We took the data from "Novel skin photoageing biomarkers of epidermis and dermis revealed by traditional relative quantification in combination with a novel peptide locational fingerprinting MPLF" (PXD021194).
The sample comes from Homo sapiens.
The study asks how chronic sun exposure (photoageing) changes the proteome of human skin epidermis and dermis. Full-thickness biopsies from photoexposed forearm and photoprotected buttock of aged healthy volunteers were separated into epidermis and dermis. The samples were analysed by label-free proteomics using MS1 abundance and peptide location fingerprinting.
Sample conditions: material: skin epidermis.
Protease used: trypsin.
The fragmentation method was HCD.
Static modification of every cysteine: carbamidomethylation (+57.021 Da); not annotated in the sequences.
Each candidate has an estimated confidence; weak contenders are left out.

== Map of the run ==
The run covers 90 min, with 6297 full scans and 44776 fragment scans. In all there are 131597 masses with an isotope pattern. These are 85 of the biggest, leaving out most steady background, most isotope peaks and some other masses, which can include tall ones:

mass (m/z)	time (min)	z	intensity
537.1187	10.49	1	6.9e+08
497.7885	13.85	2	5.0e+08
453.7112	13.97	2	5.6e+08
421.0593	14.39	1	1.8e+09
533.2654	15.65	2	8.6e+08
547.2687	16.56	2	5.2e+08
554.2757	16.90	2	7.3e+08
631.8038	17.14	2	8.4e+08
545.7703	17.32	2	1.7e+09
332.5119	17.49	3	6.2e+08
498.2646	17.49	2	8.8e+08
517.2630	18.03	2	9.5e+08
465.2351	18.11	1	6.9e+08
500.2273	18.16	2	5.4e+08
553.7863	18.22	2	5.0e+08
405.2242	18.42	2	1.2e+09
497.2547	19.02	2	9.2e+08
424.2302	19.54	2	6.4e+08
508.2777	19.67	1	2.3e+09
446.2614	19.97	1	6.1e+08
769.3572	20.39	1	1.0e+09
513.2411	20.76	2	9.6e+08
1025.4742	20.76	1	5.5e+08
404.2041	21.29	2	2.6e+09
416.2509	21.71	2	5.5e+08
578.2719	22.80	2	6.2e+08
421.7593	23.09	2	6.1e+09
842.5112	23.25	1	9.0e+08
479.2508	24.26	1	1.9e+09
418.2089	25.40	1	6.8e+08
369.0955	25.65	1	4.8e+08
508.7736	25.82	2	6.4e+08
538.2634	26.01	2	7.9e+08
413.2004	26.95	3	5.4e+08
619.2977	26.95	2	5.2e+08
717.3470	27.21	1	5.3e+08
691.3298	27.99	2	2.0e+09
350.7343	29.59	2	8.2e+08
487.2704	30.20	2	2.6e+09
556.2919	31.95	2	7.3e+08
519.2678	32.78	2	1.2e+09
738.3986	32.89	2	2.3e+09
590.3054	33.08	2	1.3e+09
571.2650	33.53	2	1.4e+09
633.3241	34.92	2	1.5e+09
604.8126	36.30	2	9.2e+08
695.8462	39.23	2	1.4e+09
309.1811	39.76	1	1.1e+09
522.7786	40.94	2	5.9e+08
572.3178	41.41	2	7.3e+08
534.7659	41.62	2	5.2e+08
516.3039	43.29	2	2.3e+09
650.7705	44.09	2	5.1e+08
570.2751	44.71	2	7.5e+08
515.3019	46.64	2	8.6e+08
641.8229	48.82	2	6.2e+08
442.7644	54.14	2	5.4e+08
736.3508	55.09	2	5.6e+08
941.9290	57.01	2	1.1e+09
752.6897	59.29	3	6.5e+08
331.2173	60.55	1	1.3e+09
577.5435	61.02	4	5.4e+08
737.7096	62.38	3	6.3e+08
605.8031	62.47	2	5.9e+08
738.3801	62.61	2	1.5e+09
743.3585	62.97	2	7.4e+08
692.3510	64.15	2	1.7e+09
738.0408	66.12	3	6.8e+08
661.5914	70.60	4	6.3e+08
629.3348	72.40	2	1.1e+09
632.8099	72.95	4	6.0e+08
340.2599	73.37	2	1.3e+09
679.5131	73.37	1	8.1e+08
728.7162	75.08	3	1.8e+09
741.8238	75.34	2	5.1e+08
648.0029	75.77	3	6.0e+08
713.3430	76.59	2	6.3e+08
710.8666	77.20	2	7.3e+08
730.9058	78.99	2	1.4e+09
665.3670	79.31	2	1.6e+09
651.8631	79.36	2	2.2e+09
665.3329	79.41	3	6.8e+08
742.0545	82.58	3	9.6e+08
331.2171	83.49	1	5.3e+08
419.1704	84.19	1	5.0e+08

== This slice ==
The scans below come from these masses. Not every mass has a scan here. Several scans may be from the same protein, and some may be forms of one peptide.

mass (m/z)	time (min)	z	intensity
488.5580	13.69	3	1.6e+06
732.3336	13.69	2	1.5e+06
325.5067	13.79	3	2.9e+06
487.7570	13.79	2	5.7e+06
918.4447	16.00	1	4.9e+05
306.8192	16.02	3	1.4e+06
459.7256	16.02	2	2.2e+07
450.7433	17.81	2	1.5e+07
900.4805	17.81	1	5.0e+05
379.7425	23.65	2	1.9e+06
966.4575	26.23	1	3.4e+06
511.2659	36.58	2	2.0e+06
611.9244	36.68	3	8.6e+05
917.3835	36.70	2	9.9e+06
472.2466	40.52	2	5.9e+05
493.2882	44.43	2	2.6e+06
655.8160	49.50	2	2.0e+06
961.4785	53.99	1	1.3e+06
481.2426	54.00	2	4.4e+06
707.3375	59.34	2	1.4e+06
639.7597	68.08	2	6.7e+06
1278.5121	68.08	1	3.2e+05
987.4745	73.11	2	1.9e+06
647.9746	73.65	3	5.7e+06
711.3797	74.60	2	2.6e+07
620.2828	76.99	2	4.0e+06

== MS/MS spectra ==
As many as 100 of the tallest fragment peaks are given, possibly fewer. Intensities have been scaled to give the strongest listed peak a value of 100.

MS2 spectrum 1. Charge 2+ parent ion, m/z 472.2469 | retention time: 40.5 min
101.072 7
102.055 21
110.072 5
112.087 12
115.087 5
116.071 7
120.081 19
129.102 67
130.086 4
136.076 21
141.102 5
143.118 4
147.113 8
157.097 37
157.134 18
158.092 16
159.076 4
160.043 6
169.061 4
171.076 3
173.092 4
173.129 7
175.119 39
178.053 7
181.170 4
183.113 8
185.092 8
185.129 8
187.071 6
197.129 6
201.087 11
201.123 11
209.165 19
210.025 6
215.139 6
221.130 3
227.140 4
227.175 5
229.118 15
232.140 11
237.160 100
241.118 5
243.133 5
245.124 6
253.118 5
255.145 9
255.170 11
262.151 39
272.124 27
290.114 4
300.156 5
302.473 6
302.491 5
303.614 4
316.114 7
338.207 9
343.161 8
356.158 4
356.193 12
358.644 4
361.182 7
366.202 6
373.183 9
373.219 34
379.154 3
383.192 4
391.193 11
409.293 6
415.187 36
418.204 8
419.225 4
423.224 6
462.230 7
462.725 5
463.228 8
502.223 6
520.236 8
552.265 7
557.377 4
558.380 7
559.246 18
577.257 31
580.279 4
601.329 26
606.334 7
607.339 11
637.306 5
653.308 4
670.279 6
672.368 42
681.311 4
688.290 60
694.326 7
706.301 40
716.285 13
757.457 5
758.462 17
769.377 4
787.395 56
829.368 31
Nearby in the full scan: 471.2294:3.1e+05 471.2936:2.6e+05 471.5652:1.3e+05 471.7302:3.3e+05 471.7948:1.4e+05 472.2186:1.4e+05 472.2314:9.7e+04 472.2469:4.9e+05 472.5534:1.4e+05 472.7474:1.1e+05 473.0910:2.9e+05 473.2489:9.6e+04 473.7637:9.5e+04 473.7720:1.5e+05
Putative peptide: [+43.0058]-LDAEVPTR (probable, 85%) or anything else (unlikely, 15%)
Fragment assignments: {"imm. E": 102.055, "imm. R-NH3": 112.087, "a1": 129.102, "b1": 157.097, "y1-NH3": 158.092, "y1": 175.119, "b2": 272.124, "int. AEV": 300.156, "int. DAE": 316.114, "b3": 343.161, "y3-NH3": 356.193, "y3": 373.219, "y5": 601.329, "y6": 672.368, "b7": 769.377, "y7": 787.395}

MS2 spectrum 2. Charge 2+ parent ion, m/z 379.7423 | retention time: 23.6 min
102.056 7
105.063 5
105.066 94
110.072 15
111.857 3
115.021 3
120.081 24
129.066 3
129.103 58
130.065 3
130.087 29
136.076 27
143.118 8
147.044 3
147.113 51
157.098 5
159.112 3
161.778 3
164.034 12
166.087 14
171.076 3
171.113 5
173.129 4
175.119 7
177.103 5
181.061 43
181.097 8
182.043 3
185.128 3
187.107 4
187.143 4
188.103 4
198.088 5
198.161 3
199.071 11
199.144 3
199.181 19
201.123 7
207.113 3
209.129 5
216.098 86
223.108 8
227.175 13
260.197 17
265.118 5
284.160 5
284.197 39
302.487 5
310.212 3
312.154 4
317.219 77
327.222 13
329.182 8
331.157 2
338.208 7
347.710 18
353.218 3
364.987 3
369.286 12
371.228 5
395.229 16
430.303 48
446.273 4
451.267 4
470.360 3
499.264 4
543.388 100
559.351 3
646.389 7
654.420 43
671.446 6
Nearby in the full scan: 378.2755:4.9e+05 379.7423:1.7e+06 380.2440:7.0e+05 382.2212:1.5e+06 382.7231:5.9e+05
Putative peptide: SQLIGLK (confident, 99%)
Fragment assignments: {"y1-H2O": 129.103, "y1-NH3": 130.087, "int. IG-CO": 143.118, "y1": 147.113, "int. IG": 171.113, "a2": 188.103, "b2-H2O": 198.088, "b2-NH3": 199.071, "int. LI-CO": 199.181, "b2": 216.098, "int. LI": 227.175, "y2": 260.197, "int. LIG": 284.197, "b3-NH3": 312.154, "y3": 317.219, "b3": 329.182, "parent-NH3²⁺": 371.228, "y4": 430.303, "y5": 543.388, "y6-NH3": 654.420, "y6": 671.446}

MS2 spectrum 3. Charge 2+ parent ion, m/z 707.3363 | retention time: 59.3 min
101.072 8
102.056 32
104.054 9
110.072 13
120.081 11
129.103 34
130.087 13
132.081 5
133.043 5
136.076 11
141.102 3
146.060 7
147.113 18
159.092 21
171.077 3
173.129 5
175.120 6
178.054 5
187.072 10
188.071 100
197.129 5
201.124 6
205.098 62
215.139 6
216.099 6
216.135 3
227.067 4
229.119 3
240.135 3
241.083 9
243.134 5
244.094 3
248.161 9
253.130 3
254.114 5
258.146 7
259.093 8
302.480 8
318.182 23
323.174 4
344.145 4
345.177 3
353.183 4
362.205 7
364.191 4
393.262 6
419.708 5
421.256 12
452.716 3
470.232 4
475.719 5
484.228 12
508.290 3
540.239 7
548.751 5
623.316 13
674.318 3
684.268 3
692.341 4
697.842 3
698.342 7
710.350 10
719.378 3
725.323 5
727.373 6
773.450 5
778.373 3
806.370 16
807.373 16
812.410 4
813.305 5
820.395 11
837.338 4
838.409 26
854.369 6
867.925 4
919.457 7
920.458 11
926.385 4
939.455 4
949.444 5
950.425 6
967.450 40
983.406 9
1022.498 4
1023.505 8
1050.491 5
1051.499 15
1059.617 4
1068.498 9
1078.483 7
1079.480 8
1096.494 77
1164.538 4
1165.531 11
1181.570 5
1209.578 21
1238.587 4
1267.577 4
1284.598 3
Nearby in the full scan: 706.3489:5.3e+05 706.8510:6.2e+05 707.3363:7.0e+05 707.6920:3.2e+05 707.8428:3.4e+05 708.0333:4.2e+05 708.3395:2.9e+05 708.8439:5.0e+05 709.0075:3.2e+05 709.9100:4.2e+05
Putative peptide: IGLHSDSQEELW (confident, 99%)
Fragment assignments: {"imm. Q": 101.072, "imm. E": 102.056, "imm. H": 110.072, "imm. W": 159.092, "y1": 205.098, "y2": 318.182, "a4": 393.262, "b8²⁺": 419.708, "b4": 421.256, "b9-NH3²⁺": 475.719, "b9²⁺": 484.228, "b5": 508.290, "b10-NH3²⁺": 540.239, "b10²⁺": 548.751, "b6": 623.316, "b7-H2O": 692.341, "b7": 710.350, "b8-H2O": 820.395, "b8": 838.409, "a9": 939.455, "b9-H2O": 949.444, "b9-NH3": 950.425, "b9": 967.450, "a10": 1068.498, "b10-H2O": 1078.483, "b10-H2O M+1": 1079.480, "b10": 1096.494, "b11": 1209.578}

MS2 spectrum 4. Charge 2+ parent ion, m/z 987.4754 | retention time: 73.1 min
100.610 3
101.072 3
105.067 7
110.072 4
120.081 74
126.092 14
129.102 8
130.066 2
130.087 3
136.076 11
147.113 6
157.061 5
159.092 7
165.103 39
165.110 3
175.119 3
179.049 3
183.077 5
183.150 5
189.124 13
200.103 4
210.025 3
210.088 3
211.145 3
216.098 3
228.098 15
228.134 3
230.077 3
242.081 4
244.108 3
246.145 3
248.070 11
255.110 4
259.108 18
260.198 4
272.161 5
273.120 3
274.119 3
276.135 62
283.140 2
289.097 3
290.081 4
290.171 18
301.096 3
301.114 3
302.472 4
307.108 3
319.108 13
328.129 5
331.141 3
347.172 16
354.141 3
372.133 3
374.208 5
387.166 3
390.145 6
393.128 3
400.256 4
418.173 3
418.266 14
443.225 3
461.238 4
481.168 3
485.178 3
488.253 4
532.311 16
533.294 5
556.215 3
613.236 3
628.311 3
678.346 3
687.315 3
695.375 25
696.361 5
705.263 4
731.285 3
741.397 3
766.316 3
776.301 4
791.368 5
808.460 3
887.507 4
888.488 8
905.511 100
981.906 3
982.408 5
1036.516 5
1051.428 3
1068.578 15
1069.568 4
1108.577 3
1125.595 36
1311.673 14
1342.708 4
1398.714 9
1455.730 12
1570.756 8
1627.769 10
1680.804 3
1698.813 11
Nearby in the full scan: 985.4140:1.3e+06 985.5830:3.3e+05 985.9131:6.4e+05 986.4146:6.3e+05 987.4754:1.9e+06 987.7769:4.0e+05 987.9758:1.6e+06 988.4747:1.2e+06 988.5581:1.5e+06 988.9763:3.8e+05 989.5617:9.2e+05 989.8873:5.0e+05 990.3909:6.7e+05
Putative peptide: FQAGN[+0.9840]GSWGYPIYNGTLK (confident, 99%)
Fragment assignments: {"imm. Q": 101.072, "imm. F": 120.081, "y1-H2O": 129.102, "y1-NH3": 130.087, "imm. Y": 136.076, "y1": 147.113, "imm. W": 159.092, "int. PI-CO": 183.150, "int. QA": 200.103, "int. PI": 211.145, "int. GN[+0.9840]G": 230.077, "int. WG": 244.108, "int. NGT-H2O": 255.110, "b2-NH3": 259.108, "y2": 260.198, "int. GTL": 272.161, "int. NGT": 273.120, "int. SW": 274.119, "b2": 276.135, "int. AGN[+0.9840]G": 301.114, "int. GSW": 331.141, "b3": 347.172, "int. YPI": 374.208, "b4-NH3": 387.166, "y4-H2O": 400.256, "y4": 418.266, "int. PIYN": 488.253, "y5": 532.311, "y6-NH3": 678.346, "y6": 695.375, "y7": 808.460, "y8-H2O": 887.507, "y8-NH3": 888.488, "y8": 905.511, "b10-H2O": 1051.428, "y9": 1068.578, "y10-NH3": 1108.577, "y10": 1125.595, "y11": 1311.673, "y12": 1398.714, "y13": 1455.730, "y14": 1570.756, "y15": 1627.769, "y16-H2O": 1680.804, "y16": 1698.813}

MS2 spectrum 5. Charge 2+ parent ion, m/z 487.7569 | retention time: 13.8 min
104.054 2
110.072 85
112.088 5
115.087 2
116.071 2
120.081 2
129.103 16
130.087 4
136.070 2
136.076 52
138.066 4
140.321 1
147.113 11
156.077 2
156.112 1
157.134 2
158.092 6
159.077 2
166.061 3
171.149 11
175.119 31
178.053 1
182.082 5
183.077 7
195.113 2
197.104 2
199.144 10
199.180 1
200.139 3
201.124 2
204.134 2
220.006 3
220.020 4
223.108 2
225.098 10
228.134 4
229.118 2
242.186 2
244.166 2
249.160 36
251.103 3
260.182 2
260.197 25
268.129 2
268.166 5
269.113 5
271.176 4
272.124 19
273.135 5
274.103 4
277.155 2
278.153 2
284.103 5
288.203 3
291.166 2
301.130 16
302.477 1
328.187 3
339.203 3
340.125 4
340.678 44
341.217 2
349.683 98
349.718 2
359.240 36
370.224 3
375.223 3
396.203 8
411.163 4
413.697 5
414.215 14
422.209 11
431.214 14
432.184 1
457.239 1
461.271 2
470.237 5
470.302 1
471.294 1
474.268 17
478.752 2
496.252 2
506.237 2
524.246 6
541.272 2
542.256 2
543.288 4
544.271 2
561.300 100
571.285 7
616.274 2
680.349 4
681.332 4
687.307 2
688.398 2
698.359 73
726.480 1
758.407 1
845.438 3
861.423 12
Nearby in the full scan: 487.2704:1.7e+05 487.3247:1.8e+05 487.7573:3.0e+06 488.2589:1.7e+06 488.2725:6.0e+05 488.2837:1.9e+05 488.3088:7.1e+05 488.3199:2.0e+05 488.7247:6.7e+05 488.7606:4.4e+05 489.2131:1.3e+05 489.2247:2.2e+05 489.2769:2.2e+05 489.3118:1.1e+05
Putative peptide: LYHSDAIR (confident, 99%)
Fragment assignments: {"imm. H": 110.072, "imm. R-NH3": 112.088, "imm. Y": 136.076, "y1-NH3": 158.092, "y1": 175.119, "int. HS-CO": 197.104, "int. HS": 225.098, "a2": 249.160, "y2-NH3": 271.176, "int. YH-CO": 273.135, "int. SDA": 274.103, "b2": 277.155, "y2": 288.203, "int. YH": 301.130, "int. HSD": 340.125, "y6-H2O²⁺": 340.678, "y6²⁺": 349.683, "y3": 359.240, "b3-H2O": 396.203, "int. HSDA": 411.163, "b3": 414.215, "y7-H2O²⁺": 422.209, "y7²⁺": 431.214, "y4-NH3": 457.239, "y4": 474.268, "parent-H2O²⁺": 478.752, "y5-H2O": 543.288, "y5-NH3": 544.271, "y5": 561.300, "b5": 616.274, "y6-H2O": 680.349, "y6-NH3": 681.332, "b6": 687.307, "y6": 698.359, "y7": 861.423}

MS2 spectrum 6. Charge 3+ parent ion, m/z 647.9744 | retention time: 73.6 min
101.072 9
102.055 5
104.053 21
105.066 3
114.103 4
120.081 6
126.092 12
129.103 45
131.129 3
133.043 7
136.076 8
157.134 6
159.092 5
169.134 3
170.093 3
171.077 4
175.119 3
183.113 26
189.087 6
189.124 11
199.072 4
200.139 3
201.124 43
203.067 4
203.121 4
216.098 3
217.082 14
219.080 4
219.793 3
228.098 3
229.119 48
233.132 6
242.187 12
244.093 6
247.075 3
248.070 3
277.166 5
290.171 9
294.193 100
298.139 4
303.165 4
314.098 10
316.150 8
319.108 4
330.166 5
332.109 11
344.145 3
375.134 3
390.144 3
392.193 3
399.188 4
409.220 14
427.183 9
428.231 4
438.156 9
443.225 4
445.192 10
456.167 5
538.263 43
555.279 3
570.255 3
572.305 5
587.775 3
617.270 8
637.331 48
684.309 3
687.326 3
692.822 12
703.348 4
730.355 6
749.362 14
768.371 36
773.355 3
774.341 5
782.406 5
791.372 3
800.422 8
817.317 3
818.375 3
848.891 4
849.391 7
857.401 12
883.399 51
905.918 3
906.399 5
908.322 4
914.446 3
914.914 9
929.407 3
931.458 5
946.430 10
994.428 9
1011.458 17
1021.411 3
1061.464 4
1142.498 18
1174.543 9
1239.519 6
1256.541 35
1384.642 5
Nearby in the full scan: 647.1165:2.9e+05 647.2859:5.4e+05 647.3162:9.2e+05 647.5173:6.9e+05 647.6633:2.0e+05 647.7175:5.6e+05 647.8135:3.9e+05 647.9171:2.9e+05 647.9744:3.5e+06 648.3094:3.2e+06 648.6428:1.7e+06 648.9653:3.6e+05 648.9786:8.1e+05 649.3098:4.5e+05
Putative peptide: unidentified

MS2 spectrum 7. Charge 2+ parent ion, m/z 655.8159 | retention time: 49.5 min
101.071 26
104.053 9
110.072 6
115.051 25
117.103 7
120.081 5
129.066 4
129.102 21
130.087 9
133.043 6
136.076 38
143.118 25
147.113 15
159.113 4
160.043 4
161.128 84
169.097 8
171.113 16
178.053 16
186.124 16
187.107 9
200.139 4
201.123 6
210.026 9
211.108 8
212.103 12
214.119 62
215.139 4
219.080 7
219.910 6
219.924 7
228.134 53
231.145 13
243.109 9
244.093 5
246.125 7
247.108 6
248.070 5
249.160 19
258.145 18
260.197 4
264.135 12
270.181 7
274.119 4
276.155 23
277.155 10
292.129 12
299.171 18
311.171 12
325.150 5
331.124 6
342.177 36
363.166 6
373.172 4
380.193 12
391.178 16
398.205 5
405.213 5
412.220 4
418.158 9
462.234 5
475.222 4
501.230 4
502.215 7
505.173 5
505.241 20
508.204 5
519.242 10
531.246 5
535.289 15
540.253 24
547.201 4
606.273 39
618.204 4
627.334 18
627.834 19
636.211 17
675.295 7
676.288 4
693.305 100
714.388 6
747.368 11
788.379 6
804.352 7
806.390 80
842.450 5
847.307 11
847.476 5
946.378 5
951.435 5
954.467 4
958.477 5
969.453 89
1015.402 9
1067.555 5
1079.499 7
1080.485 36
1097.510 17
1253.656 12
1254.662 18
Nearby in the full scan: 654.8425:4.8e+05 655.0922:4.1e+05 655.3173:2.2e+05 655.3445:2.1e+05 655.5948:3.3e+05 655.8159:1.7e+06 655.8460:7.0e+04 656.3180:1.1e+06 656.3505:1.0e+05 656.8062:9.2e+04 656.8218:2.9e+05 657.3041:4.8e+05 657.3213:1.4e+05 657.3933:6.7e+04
Putative peptide: [+43.0058]-AVQYLSSQDEK (probable, 90%)
Fragment assignments: {"imm. Q": 101.071, "b1": 115.051, "y1-H2O": 129.102, "y1-NH3": 130.087, "imm. Y": 136.076, "y1": 147.113, "a2": 186.124, "int. VQ-CO": 200.139, "int. LS": 201.123, "b2": 214.119, "int. VQ": 228.134, "int. QD": 244.093, "int. YL-CO": 249.160, "y2-H2O": 258.145, "int. QY-CO": 264.135, "y2": 276.155, "int. YL": 277.155, "int. QY": 292.129, "b3-NH3": 325.150, "int. SQD": 331.124, "b3": 342.177, "y3-H2O": 373.172, "y3": 391.178, "int. QYL": 405.213, "int. SSQD": 418.158, "y4-H2O": 501.230, "y4-NH3": 502.215, "b4": 505.241, "y4": 519.242, "y9-H2O²⁺": 540.253, "y5": 606.273, "y6-H2O": 675.295, "y6": 693.305, "y7-H2O": 788.379, "y7": 806.390, "y8-H2O": 951.435, "y8": 969.453, "y9-H2O": 1079.499, "y9-NH3": 1080.485, "y9": 1097.510}

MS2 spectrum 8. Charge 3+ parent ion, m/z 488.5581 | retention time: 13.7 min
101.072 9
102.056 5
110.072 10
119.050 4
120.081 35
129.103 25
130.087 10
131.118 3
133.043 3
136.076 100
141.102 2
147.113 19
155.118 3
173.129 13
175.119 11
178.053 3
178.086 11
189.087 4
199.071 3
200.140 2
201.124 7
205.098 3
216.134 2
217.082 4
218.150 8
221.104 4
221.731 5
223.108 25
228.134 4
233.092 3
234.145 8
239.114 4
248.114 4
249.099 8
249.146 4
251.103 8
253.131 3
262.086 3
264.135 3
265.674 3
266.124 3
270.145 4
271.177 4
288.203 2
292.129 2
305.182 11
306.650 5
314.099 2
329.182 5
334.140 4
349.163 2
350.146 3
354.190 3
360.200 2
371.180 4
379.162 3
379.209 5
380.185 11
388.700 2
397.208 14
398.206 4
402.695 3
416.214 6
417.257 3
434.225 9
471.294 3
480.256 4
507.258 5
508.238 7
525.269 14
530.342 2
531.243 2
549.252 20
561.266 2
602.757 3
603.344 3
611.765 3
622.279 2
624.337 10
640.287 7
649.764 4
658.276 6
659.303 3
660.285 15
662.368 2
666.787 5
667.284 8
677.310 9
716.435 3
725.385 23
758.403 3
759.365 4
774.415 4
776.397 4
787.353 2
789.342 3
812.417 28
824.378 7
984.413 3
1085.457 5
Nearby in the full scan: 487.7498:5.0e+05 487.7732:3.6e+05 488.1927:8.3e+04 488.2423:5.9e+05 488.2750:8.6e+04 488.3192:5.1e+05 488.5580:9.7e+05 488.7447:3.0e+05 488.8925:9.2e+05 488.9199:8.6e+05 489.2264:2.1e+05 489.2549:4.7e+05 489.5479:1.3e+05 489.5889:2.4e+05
Putative peptide: IQHTCFQDESAK (confident, 99%)
Fragment assignments: {"imm. Q": 101.072, "imm. E": 102.056, "imm. H": 110.072, "imm. F": 120.081, "y1-H2O": 129.103, "y1-NH3": 130.087, "imm. C(cam)": 133.043, "y1": 147.113, "y2-H2O": 200.140, "y2-NH3": 201.124, "y2": 218.150, "y5-H2O²⁺": 266.124, "y3": 305.182, "b3": 379.209, "y4-H2O": 416.214, "y4": 434.225, "b4": 480.256, "y5-H2O": 531.243, "y5": 549.252, "y10-H2O²⁺": 602.757, "y10²⁺": 611.765, "b5-H2O": 622.279, "b5": 640.287, "y6-H2O": 659.303, "y6-NH3": 660.285, "y11-H2O²⁺": 666.787, "y11-NH3²⁺": 667.284, "y6": 677.310, "a6": 759.365, "b6": 787.353, "y7": 824.378, "y8": 984.413, "y9": 1085.457}

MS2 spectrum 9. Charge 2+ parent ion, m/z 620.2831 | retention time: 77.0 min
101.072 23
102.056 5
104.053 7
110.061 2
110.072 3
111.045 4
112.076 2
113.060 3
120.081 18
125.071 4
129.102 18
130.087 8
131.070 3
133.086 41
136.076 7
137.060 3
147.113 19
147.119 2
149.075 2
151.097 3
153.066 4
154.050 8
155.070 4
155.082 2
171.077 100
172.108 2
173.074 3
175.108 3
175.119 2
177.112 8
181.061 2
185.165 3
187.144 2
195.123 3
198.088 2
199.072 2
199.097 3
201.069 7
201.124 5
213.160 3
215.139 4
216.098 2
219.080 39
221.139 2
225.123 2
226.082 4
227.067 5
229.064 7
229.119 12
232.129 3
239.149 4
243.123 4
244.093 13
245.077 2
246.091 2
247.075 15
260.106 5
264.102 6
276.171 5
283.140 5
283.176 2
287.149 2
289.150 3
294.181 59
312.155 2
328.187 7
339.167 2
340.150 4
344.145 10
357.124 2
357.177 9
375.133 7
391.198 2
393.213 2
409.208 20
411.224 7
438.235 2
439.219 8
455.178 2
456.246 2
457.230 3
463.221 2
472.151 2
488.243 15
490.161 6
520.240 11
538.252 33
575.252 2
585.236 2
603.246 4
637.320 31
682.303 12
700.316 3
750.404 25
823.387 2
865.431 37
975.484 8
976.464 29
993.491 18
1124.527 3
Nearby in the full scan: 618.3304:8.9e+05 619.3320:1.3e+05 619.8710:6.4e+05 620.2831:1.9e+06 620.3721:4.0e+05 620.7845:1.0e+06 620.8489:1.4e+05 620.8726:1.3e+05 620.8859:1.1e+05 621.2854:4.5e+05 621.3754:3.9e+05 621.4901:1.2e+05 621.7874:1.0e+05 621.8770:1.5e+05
Putative peptide: NMEDLVEDFK (confident, 99%)
Fragment assignments: {"imm. E": 102.056, "imm. M": 104.053, "imm. F": 120.081, "y1-H2O": 129.102, "y1-NH3": 130.087, "y1": 147.113, "b2-NH3": 229.064, "b2": 246.091, "y2-H2O": 276.171, "y2": 294.181, "int. DLV": 328.187, "int. VED": 344.145, "b3-H2O": 357.124, "b3": 375.133, "y3-H2O": 391.198, "y3": 409.208, "int. EDLV": 457.230, "b4-H2O": 472.151, "b4": 490.161, "y4-H2O": 520.240, "y4": 538.252, "a5": 575.252, "b5-H2O": 585.236, "b5": 603.246, "y5": 637.320, "y6": 750.404, "y7": 865.431, "y8-H2O": 976.464}

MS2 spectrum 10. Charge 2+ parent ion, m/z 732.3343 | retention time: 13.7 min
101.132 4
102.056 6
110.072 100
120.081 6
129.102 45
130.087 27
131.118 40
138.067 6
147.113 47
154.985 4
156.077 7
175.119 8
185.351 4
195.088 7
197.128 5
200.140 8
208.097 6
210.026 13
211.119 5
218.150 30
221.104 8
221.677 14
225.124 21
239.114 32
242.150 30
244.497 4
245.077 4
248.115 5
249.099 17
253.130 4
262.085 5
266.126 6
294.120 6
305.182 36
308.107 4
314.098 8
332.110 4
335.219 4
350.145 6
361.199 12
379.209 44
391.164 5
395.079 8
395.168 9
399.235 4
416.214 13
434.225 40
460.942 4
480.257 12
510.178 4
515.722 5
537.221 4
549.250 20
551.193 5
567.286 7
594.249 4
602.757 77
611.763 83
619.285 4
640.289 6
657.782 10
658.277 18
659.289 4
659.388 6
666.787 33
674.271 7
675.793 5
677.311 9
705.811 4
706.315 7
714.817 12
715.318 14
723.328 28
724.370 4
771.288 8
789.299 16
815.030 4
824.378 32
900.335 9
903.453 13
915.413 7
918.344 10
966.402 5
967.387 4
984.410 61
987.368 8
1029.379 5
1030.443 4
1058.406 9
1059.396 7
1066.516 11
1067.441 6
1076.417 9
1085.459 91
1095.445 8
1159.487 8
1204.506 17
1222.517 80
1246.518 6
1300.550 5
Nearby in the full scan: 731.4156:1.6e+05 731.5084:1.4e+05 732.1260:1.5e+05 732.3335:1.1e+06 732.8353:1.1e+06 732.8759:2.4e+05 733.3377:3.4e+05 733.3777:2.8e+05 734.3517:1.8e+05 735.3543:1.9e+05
The same neutral mass as scan 8, at another charge and at about the same time. The peaks in common include that scan's y3, y4, y5, y6, y7, y8, y9 and y10²⁺.
Putative peptide: IQHTCFQDESAK (confident, 99%)
Fragment assignments: {"imm. E": 102.056, "imm. H": 110.072, "imm. F": 120.081, "y1-H2O": 129.102, "y1-NH3": 130.087, "y1": 147.113, "y2-H2O": 200.140, "int. HT-CO": 211.119, "y2": 218.150, "int. HT-H2O": 221.104, "b2-NH3": 225.124, "int. HT": 239.114, "b2": 242.150, "int. DE": 245.077, "int. TC": 262.085, "int. QH": 266.126, "y3": 305.182, "int. CF": 308.107, "int. DES-H2O": 314.098, "int. DES": 332.110, "b3-H2O": 361.199, "b3": 379.209, "int. FQD": 391.164, "y4-H2O": 416.214, "y4": 434.225, "b4": 480.257, "b8²⁺": 515.722, "y5": 549.250, "int. CFQD": 551.193, "y10-H2O²⁺": 602.757, "y10²⁺": 611.763, "b5": 640.289, "y11-H2O²⁺": 666.787, "y11²⁺": 675.793, "y6": 677.311, "parent-H2O²⁺": 723.328, "y7": 824.378, "b7": 915.413, "y8-H2O": 966.402, "y8-NH3": 967.387, "y8": 984.410, "b8": 1030.443, "y9-H2O": 1067.441, "y9": 1085.459, "b9": 1159.487, "y10-H2O": 1204.506, "y10": 1222.517, "b10": 1246.518}

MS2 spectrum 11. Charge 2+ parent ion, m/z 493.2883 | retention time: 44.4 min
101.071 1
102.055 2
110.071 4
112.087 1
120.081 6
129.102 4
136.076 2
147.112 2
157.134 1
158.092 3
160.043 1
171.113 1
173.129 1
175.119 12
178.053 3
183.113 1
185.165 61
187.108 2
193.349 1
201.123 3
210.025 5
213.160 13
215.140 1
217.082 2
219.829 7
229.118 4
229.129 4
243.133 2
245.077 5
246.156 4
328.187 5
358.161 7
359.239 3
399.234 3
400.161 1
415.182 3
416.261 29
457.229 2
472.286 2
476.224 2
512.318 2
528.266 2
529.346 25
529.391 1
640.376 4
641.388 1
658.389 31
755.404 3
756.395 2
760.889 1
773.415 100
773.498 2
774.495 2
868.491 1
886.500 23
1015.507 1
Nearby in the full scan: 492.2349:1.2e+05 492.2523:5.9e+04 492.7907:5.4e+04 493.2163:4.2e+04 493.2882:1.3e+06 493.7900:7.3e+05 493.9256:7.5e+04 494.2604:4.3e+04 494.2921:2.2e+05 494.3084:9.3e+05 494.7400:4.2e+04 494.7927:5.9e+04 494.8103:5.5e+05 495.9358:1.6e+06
Putative peptide: LVDELQLR (probable, 95%)
Fragment assignments: {"imm. Q": 101.071, "imm. E": 102.055, "imm. R-NH3": 112.087, "y1-NH3": 158.092, "y1": 175.119, "a2": 185.165, "b2": 213.160, "int. EL-CO": 215.140, "int. DE-CO": 217.082, "int. EL": 243.133, "int. DE": 245.077, "b3": 328.187, "int. DEL": 358.161, "y3-NH3": 399.234, "y3": 416.261, "b4": 457.229, "y4-NH3": 512.318, "y4": 529.346, "y5-H2O": 640.376, "y5": 658.389, "y6-H2O": 755.404, "y6-NH3": 756.395, "y6": 773.415}

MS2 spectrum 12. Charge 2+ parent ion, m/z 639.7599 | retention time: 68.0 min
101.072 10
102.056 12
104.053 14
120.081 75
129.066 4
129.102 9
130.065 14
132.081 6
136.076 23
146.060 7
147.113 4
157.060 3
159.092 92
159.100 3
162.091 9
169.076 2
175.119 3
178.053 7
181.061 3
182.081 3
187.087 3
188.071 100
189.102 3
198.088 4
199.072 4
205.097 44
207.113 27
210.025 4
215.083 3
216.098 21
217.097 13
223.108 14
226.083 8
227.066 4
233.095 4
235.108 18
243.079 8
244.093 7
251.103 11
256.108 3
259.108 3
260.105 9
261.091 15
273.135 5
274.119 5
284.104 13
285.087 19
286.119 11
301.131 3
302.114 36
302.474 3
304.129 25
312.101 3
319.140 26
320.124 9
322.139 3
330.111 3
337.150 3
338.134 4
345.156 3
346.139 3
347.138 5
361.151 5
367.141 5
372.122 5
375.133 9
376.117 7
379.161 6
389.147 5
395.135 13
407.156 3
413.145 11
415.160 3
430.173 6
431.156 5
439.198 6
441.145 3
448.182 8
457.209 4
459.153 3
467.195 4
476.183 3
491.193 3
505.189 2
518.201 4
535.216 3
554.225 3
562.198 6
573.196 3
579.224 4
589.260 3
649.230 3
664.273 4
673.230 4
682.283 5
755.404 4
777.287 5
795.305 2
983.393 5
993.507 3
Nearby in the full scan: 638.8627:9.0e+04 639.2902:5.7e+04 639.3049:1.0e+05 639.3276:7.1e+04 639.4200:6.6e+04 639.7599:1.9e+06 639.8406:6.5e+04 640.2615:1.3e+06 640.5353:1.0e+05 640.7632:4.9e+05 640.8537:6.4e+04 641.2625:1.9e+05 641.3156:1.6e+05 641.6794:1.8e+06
Putative peptide: FSSYSQMENW (confident, 99%)
Fragment assignments: {"imm. Q": 101.072, "imm. E": 102.056, "imm. M": 104.053, "imm. F": 120.081, "imm. Y": 136.076, "imm. W": 159.092, "y1-H2O": 187.087, "int. SQ-H2O": 198.088, "y1": 205.097, "a2": 207.113, "int. SQ": 216.098, "b2-H2O": 217.097, "int. SY-CO": 223.108, "int. EN-H2O": 226.083, "int. ME-CO": 233.095, "b2": 235.108, "int. ME-H2O": 243.079, "int. EN": 244.093, "int. SY": 251.103, "int. QM": 260.105, "int. ME": 261.091, "y2-H2O": 301.131, "y2-NH3": 302.114, "b3-H2O": 304.129, "y2": 319.140, "int. SSY-H2O": 320.124, "b3": 322.139, "int. SSY": 338.134, "int. SQM": 347.138, "int. YSQ-H2O": 361.151, "int. MEN": 375.133, "int. YSQ": 379.161, "int. QME": 389.147, "y3-H2O": 430.173, "y3-NH3": 431.156, "y3": 448.182, "b4-H2O": 467.195, "int. SQME": 476.183, "b5-H2O": 554.225, "y4-NH3": 562.198, "y4": 579.224, "b6-H2O": 682.283, "y6-NH3": 777.287}

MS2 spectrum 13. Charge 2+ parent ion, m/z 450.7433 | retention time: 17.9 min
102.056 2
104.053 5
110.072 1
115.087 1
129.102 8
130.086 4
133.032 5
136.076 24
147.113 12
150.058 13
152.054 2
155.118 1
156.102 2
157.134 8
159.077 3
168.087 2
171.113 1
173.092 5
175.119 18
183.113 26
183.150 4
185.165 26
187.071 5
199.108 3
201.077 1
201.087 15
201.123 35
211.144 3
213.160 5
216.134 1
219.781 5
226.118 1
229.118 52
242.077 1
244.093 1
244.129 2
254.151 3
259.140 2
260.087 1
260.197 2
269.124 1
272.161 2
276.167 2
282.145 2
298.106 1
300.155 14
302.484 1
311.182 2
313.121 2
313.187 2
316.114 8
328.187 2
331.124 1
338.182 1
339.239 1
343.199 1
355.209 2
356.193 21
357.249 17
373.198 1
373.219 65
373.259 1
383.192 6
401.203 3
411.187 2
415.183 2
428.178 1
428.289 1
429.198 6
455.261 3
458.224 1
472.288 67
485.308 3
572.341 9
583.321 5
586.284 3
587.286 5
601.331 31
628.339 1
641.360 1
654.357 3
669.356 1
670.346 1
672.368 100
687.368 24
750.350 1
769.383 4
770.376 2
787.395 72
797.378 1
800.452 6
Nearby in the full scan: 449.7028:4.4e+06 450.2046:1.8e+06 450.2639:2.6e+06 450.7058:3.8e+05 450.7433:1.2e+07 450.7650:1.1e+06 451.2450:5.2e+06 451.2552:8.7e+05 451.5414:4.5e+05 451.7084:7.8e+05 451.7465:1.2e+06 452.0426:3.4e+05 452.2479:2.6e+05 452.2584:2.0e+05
Compared with scan 1, this peptide measures about 43.01 Da lighter. Recurring here: that scan's y1, y3, y5, y6 and y7. Moved by the same mass: scan 1's b2 to 229.118, b3 to 300.155.
Putative peptide: LDAEVPTR (confident, 99%)
Fragment assignments: {"imm. E": 102.056, "int. DA-CO": 159.077, "int. PT-CO": 171.113, "int. AE-CO": 173.092, "y1": 175.119, "int. DA": 187.071, "int. PT": 199.108, "int. AE": 201.087, "a2": 201.123, "b2": 229.118, "y2-NH3": 259.140, "a3": 272.161, "y2": 276.167, "b3-H2O": 282.145, "int. DAE-H2O": 298.106, "b3": 300.155, "int. DAE": 316.114, "y3-H2O": 355.209, "y3-NH3": 356.193, "y3": 373.219, "a4": 401.203, "b4-H2O": 411.187, "int. DAEV": 415.183, "b4": 429.198, "y4-NH3": 455.261, "y4": 472.288, "y5-H2O": 583.321, "y5": 601.331, "y6-H2O": 654.357, "y6": 672.368, "y7-H2O": 769.383, "y7": 787.395}

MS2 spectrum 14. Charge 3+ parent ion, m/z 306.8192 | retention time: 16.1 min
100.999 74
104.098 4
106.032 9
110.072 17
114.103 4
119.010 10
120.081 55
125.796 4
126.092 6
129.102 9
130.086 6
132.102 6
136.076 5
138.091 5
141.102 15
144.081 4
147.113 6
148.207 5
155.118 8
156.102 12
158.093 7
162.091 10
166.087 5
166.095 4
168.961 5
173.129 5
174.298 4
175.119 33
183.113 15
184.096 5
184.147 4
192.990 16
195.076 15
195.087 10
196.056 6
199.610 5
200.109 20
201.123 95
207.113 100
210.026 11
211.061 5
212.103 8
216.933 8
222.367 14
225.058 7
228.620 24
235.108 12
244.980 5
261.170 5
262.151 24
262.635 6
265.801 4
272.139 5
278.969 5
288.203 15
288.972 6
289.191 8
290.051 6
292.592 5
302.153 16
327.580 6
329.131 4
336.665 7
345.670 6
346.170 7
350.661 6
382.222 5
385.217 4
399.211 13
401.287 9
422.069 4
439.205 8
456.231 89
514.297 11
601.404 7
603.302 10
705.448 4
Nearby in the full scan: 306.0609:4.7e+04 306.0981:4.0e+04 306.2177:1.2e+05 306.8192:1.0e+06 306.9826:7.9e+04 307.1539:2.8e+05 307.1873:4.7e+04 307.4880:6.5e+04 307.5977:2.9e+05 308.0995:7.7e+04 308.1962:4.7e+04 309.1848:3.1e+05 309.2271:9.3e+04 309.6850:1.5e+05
Putative peptide: DLSFGHSR (confident, 99%)
Fragment assignments: {"imm. H": 110.072, "imm. F": 120.081, "y1-NH3": 158.093, "y1": 175.119, "int. GH": 195.087, "y3²⁺": 200.109, "a2": 201.123, "int. SF-CO": 207.113, "y4²⁺": 228.620, "int. SF": 235.108, "y2": 262.151, "y5²⁺": 302.153, "y6-H2O²⁺": 336.665, "y6²⁺": 345.670, "y3": 399.211, "y4-NH3": 439.205, "y4": 456.231, "y5": 603.302}

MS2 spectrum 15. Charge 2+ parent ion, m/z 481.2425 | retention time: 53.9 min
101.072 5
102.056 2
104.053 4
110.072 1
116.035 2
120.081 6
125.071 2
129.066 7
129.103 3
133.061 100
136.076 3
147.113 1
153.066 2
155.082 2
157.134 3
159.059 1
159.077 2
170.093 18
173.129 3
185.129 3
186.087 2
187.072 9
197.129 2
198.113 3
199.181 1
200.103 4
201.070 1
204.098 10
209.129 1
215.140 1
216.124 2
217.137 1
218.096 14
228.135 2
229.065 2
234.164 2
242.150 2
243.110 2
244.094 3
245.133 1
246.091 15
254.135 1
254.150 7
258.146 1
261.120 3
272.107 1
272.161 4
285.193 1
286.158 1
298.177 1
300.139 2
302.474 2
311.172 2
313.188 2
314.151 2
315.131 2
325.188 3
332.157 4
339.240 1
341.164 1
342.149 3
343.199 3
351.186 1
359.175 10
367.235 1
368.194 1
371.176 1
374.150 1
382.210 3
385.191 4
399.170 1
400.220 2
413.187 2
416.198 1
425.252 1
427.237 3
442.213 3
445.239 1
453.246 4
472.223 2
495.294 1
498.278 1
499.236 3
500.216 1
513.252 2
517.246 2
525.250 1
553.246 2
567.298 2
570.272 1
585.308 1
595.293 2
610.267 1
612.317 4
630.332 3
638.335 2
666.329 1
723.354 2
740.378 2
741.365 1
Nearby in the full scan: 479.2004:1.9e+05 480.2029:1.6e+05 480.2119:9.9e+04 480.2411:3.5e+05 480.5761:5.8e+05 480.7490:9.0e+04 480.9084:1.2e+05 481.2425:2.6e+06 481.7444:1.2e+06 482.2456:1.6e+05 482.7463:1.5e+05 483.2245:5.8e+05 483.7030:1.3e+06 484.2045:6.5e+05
Putative peptide: NMLGTLAGAN (confident, 99%)
Fragment assignments: {"int. AG-CO": 101.072, "imm. M": 104.053, "y1-NH3": 116.035, "int. AG": 129.066, "y1": 133.061, "int. LA-CO": 157.134, "int. GT": 159.077, "int. LA": 185.129, "y2-H2O": 186.087, "y2-NH3": 187.072, "int. TL-H2O": 197.129, "int. AGA": 200.103, "y2": 204.098, "int. TL": 215.140, "int. ML-CO": 217.137, "a2": 218.096, "b2-NH3": 229.065, "int. LAG": 242.150, "y3-H2O": 243.110, "y3-NH3": 244.094, "int. ML": 245.133, "b2": 246.091, "int. LGT-H2O": 254.150, "y3": 261.120, "int. LGT": 272.161, "int. LAGA": 313.188, "y4-NH3": 315.131, "y4": 332.157, "b3-H2O": 341.164, "b3-NH3": 342.149, "int. GTLA": 343.199, "b3": 359.175, "b4-NH3": 399.170, "b4": 416.198, "y5": 445.239, "b5-H2O": 499.236, "b5-NH3": 500.216, "b5": 517.246, "b6-H2O": 612.317, "b6": 630.332, "b8-H2O": 740.378, "b8-NH3": 741.365}

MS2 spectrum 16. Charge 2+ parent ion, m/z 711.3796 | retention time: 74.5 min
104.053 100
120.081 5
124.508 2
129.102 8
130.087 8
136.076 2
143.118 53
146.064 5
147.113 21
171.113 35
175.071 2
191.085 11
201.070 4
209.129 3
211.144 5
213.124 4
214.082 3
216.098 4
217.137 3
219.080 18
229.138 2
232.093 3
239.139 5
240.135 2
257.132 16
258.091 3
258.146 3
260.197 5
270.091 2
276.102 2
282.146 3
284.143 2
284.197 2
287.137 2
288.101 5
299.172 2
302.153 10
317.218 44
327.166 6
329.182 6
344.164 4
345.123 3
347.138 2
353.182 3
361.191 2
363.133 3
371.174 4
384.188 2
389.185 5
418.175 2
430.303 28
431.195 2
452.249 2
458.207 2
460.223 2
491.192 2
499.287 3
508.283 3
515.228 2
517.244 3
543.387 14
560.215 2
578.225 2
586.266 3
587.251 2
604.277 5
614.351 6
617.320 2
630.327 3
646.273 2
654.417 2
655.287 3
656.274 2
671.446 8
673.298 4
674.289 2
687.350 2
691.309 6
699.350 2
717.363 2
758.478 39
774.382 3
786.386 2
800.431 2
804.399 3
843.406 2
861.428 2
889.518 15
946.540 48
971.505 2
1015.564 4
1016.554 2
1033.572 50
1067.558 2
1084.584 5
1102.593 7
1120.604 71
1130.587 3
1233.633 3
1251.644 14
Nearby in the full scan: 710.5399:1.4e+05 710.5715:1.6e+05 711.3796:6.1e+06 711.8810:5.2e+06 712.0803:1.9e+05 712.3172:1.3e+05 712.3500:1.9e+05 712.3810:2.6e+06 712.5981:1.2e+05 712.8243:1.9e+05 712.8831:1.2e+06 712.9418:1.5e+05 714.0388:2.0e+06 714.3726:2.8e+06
Compared with scan 2, this peptide measures about 663.27 Da heavier. The peaks in common include that scan's y1, y2, y3, y4, y5 and y6.
Putative peptide: GLMSSGMSQLIGLK (confident, 99%)
Fragment assignments: {"imm. M": 104.053, "y1-H2O": 129.102, "y1-NH3": 130.087, "a2": 143.118, "y1": 147.113, "b2": 171.113, "int. SS": 175.071, "int. MS-CO": 191.085, "int. MS-H2O": 201.070, "int. SSG-H2O": 214.082, "int. SQ": 216.098, "int. MS": 219.080, "int. SSG": 232.093, "int. SGM-H2O": 258.091, "y2": 260.197, "int. SGM": 276.102, "b3-H2O": 284.143, "int. LIG": 284.197, "b3": 302.153, "y3": 317.218, "int. SQL": 329.182, "int. MSQ": 347.138, "a4": 361.191, "int. MSSG": 363.133, "b4-H2O": 371.174, "b4": 389.185, "y4": 430.303, "b5-H2O": 458.207, "int. MSQL": 460.223, "y10-H2O²⁺": 508.283, "b6-H2O": 515.228, "y5": 543.387, "y12-H2O²⁺": 617.320, "b7-H2O": 646.273, "y6-NH3": 654.417, "y6": 671.446, "y7": 758.478, "y8": 889.518, "y9": 946.540, "y10-H2O": 1015.564, "y10-NH3": 1016.554, "y10": 1033.572, "y11-H2O": 1102.593, "y11": 1120.604, "y12-H2O": 1233.633, "y12": 1251.644}

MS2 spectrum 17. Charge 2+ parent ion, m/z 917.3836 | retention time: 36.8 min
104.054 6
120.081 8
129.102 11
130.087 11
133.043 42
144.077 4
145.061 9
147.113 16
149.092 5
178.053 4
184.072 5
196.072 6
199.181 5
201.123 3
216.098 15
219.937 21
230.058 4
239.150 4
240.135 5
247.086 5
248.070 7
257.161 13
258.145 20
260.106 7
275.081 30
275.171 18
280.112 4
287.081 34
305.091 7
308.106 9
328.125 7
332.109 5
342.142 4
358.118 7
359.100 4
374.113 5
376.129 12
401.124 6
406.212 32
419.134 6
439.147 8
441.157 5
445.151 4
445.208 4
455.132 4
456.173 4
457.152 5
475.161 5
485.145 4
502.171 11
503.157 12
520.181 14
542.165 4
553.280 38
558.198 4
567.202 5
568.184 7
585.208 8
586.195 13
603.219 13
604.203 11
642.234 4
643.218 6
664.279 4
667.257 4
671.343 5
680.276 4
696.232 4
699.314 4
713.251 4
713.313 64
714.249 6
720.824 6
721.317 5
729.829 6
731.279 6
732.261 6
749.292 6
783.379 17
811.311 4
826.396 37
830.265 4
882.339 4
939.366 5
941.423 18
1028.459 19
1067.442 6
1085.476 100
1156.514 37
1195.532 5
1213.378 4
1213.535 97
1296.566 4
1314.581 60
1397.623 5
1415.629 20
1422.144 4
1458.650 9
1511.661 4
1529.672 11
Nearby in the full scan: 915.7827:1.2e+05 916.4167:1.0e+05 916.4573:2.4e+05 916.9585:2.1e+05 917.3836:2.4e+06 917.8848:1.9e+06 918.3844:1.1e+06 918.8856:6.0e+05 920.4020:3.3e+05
Putative peptide: GSCNTTGAGSDICFMQK (confident, 99%)
Fragment assignments: {"imm. M": 104.054, "imm. F": 120.081, "y1-H2O": 129.102, "y1-NH3": 130.087, "imm. C(cam)": 133.043, "b2": 145.061, "y1": 147.113, "int. NT": 216.098, "int. SC-H2O": 230.058, "int. CN-CO": 247.086, "int. SC": 248.070, "y2-H2O": 257.161, "y2-NH3": 258.145, "int. MQ": 260.106, "int. CN": 275.081, "y2": 275.171, "int. CF-CO": 280.112, "b3-H2O": 287.081, "b3": 305.091, "int. CF": 308.106, "int. CNT-H2O": 358.118, "int. CNT": 376.129, "b4-H2O": 401.124, "y3": 406.212, "b4": 419.134, "int. CFM": 439.147, "b5-H2O": 502.171, "b5-NH3": 503.157, "b5": 520.181, "y4": 553.280, "int. CFMQ": 567.202, "b6-H2O": 603.219, "b6-NH3": 604.203, "y13-H2O²⁺": 699.314, "y5": 713.313, "b8-H2O": 731.279, "b8-NH3": 732.261, "b8": 749.292, "y6": 826.396, "y7": 941.423, "y8": 1028.459, "y9": 1085.476, "y10": 1156.514, "y11-H2O": 1195.532, "y11": 1213.535, "y12-H2O": 1296.566, "y12": 1314.581, "y13-H2O": 1397.623, "y13": 1415.629, "y14-H2O": 1511.661, "y14": 1529.672}

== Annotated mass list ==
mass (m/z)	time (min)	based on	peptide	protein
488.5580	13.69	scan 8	IQHTCFQDESAK	PKP1
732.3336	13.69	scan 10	IQHTCFQDESAK	PKP1
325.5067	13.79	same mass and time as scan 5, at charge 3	LYHSDAIR	PKP1
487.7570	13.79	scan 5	LYHSDAIR	PKP1
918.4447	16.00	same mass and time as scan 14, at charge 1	DLSFGHSR	PKP1
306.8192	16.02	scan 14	DLSFGHSR	PKP1
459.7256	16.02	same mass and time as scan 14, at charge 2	DLSFGHSR	PKP1
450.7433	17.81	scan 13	LDAEVPTR	PKP1
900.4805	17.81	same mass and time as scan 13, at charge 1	LDAEVPTR	PKP1
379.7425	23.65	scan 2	SQLIGLK	PKP1
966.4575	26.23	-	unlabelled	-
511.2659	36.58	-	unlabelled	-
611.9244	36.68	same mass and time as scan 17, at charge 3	GSCNTTGAGSDICFMQK	PKP1
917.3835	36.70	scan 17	GSCNTTGAGSDICFMQK	PKP1
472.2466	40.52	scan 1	[+43.0058]-LDAEVPTR	PKP1
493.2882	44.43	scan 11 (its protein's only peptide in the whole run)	LVDELQLR	ROM1 (rests on one peptide)
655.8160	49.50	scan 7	[+43.0058]-AVQYLSSQDEK	PKP1
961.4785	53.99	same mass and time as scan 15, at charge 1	NMLGTLAGAN	PKP1
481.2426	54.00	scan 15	NMLGTLAGAN	PKP1
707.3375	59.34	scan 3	IGLHSDSQEELW	COL17A1
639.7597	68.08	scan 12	FSSYSQMENW	PKP1
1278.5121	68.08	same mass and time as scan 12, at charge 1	FSSYSQMENW	PKP1
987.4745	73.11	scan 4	FQAGN[+0.9840]GSWGYPIYNGTLK	PKP1
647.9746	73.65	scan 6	unlabelled	-
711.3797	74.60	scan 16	GLMSSGMSQLIGLK	PKP1
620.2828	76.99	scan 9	NMEDLVEDFK	KRT3 (or a close relative)

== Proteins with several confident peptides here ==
- Scans 1, 2, 4, 5, 7, 8, 10, 12, 13, 14, 15, 16 and 17: 11 peptides of Plakophilin-1 (PKP1, Q13835). These scans cover residues 92-109, 117-126, 133-149, 223-230, 250-260, 269-280, 486-493, 543-550, 580-593 and 729-738 of its 747 residues.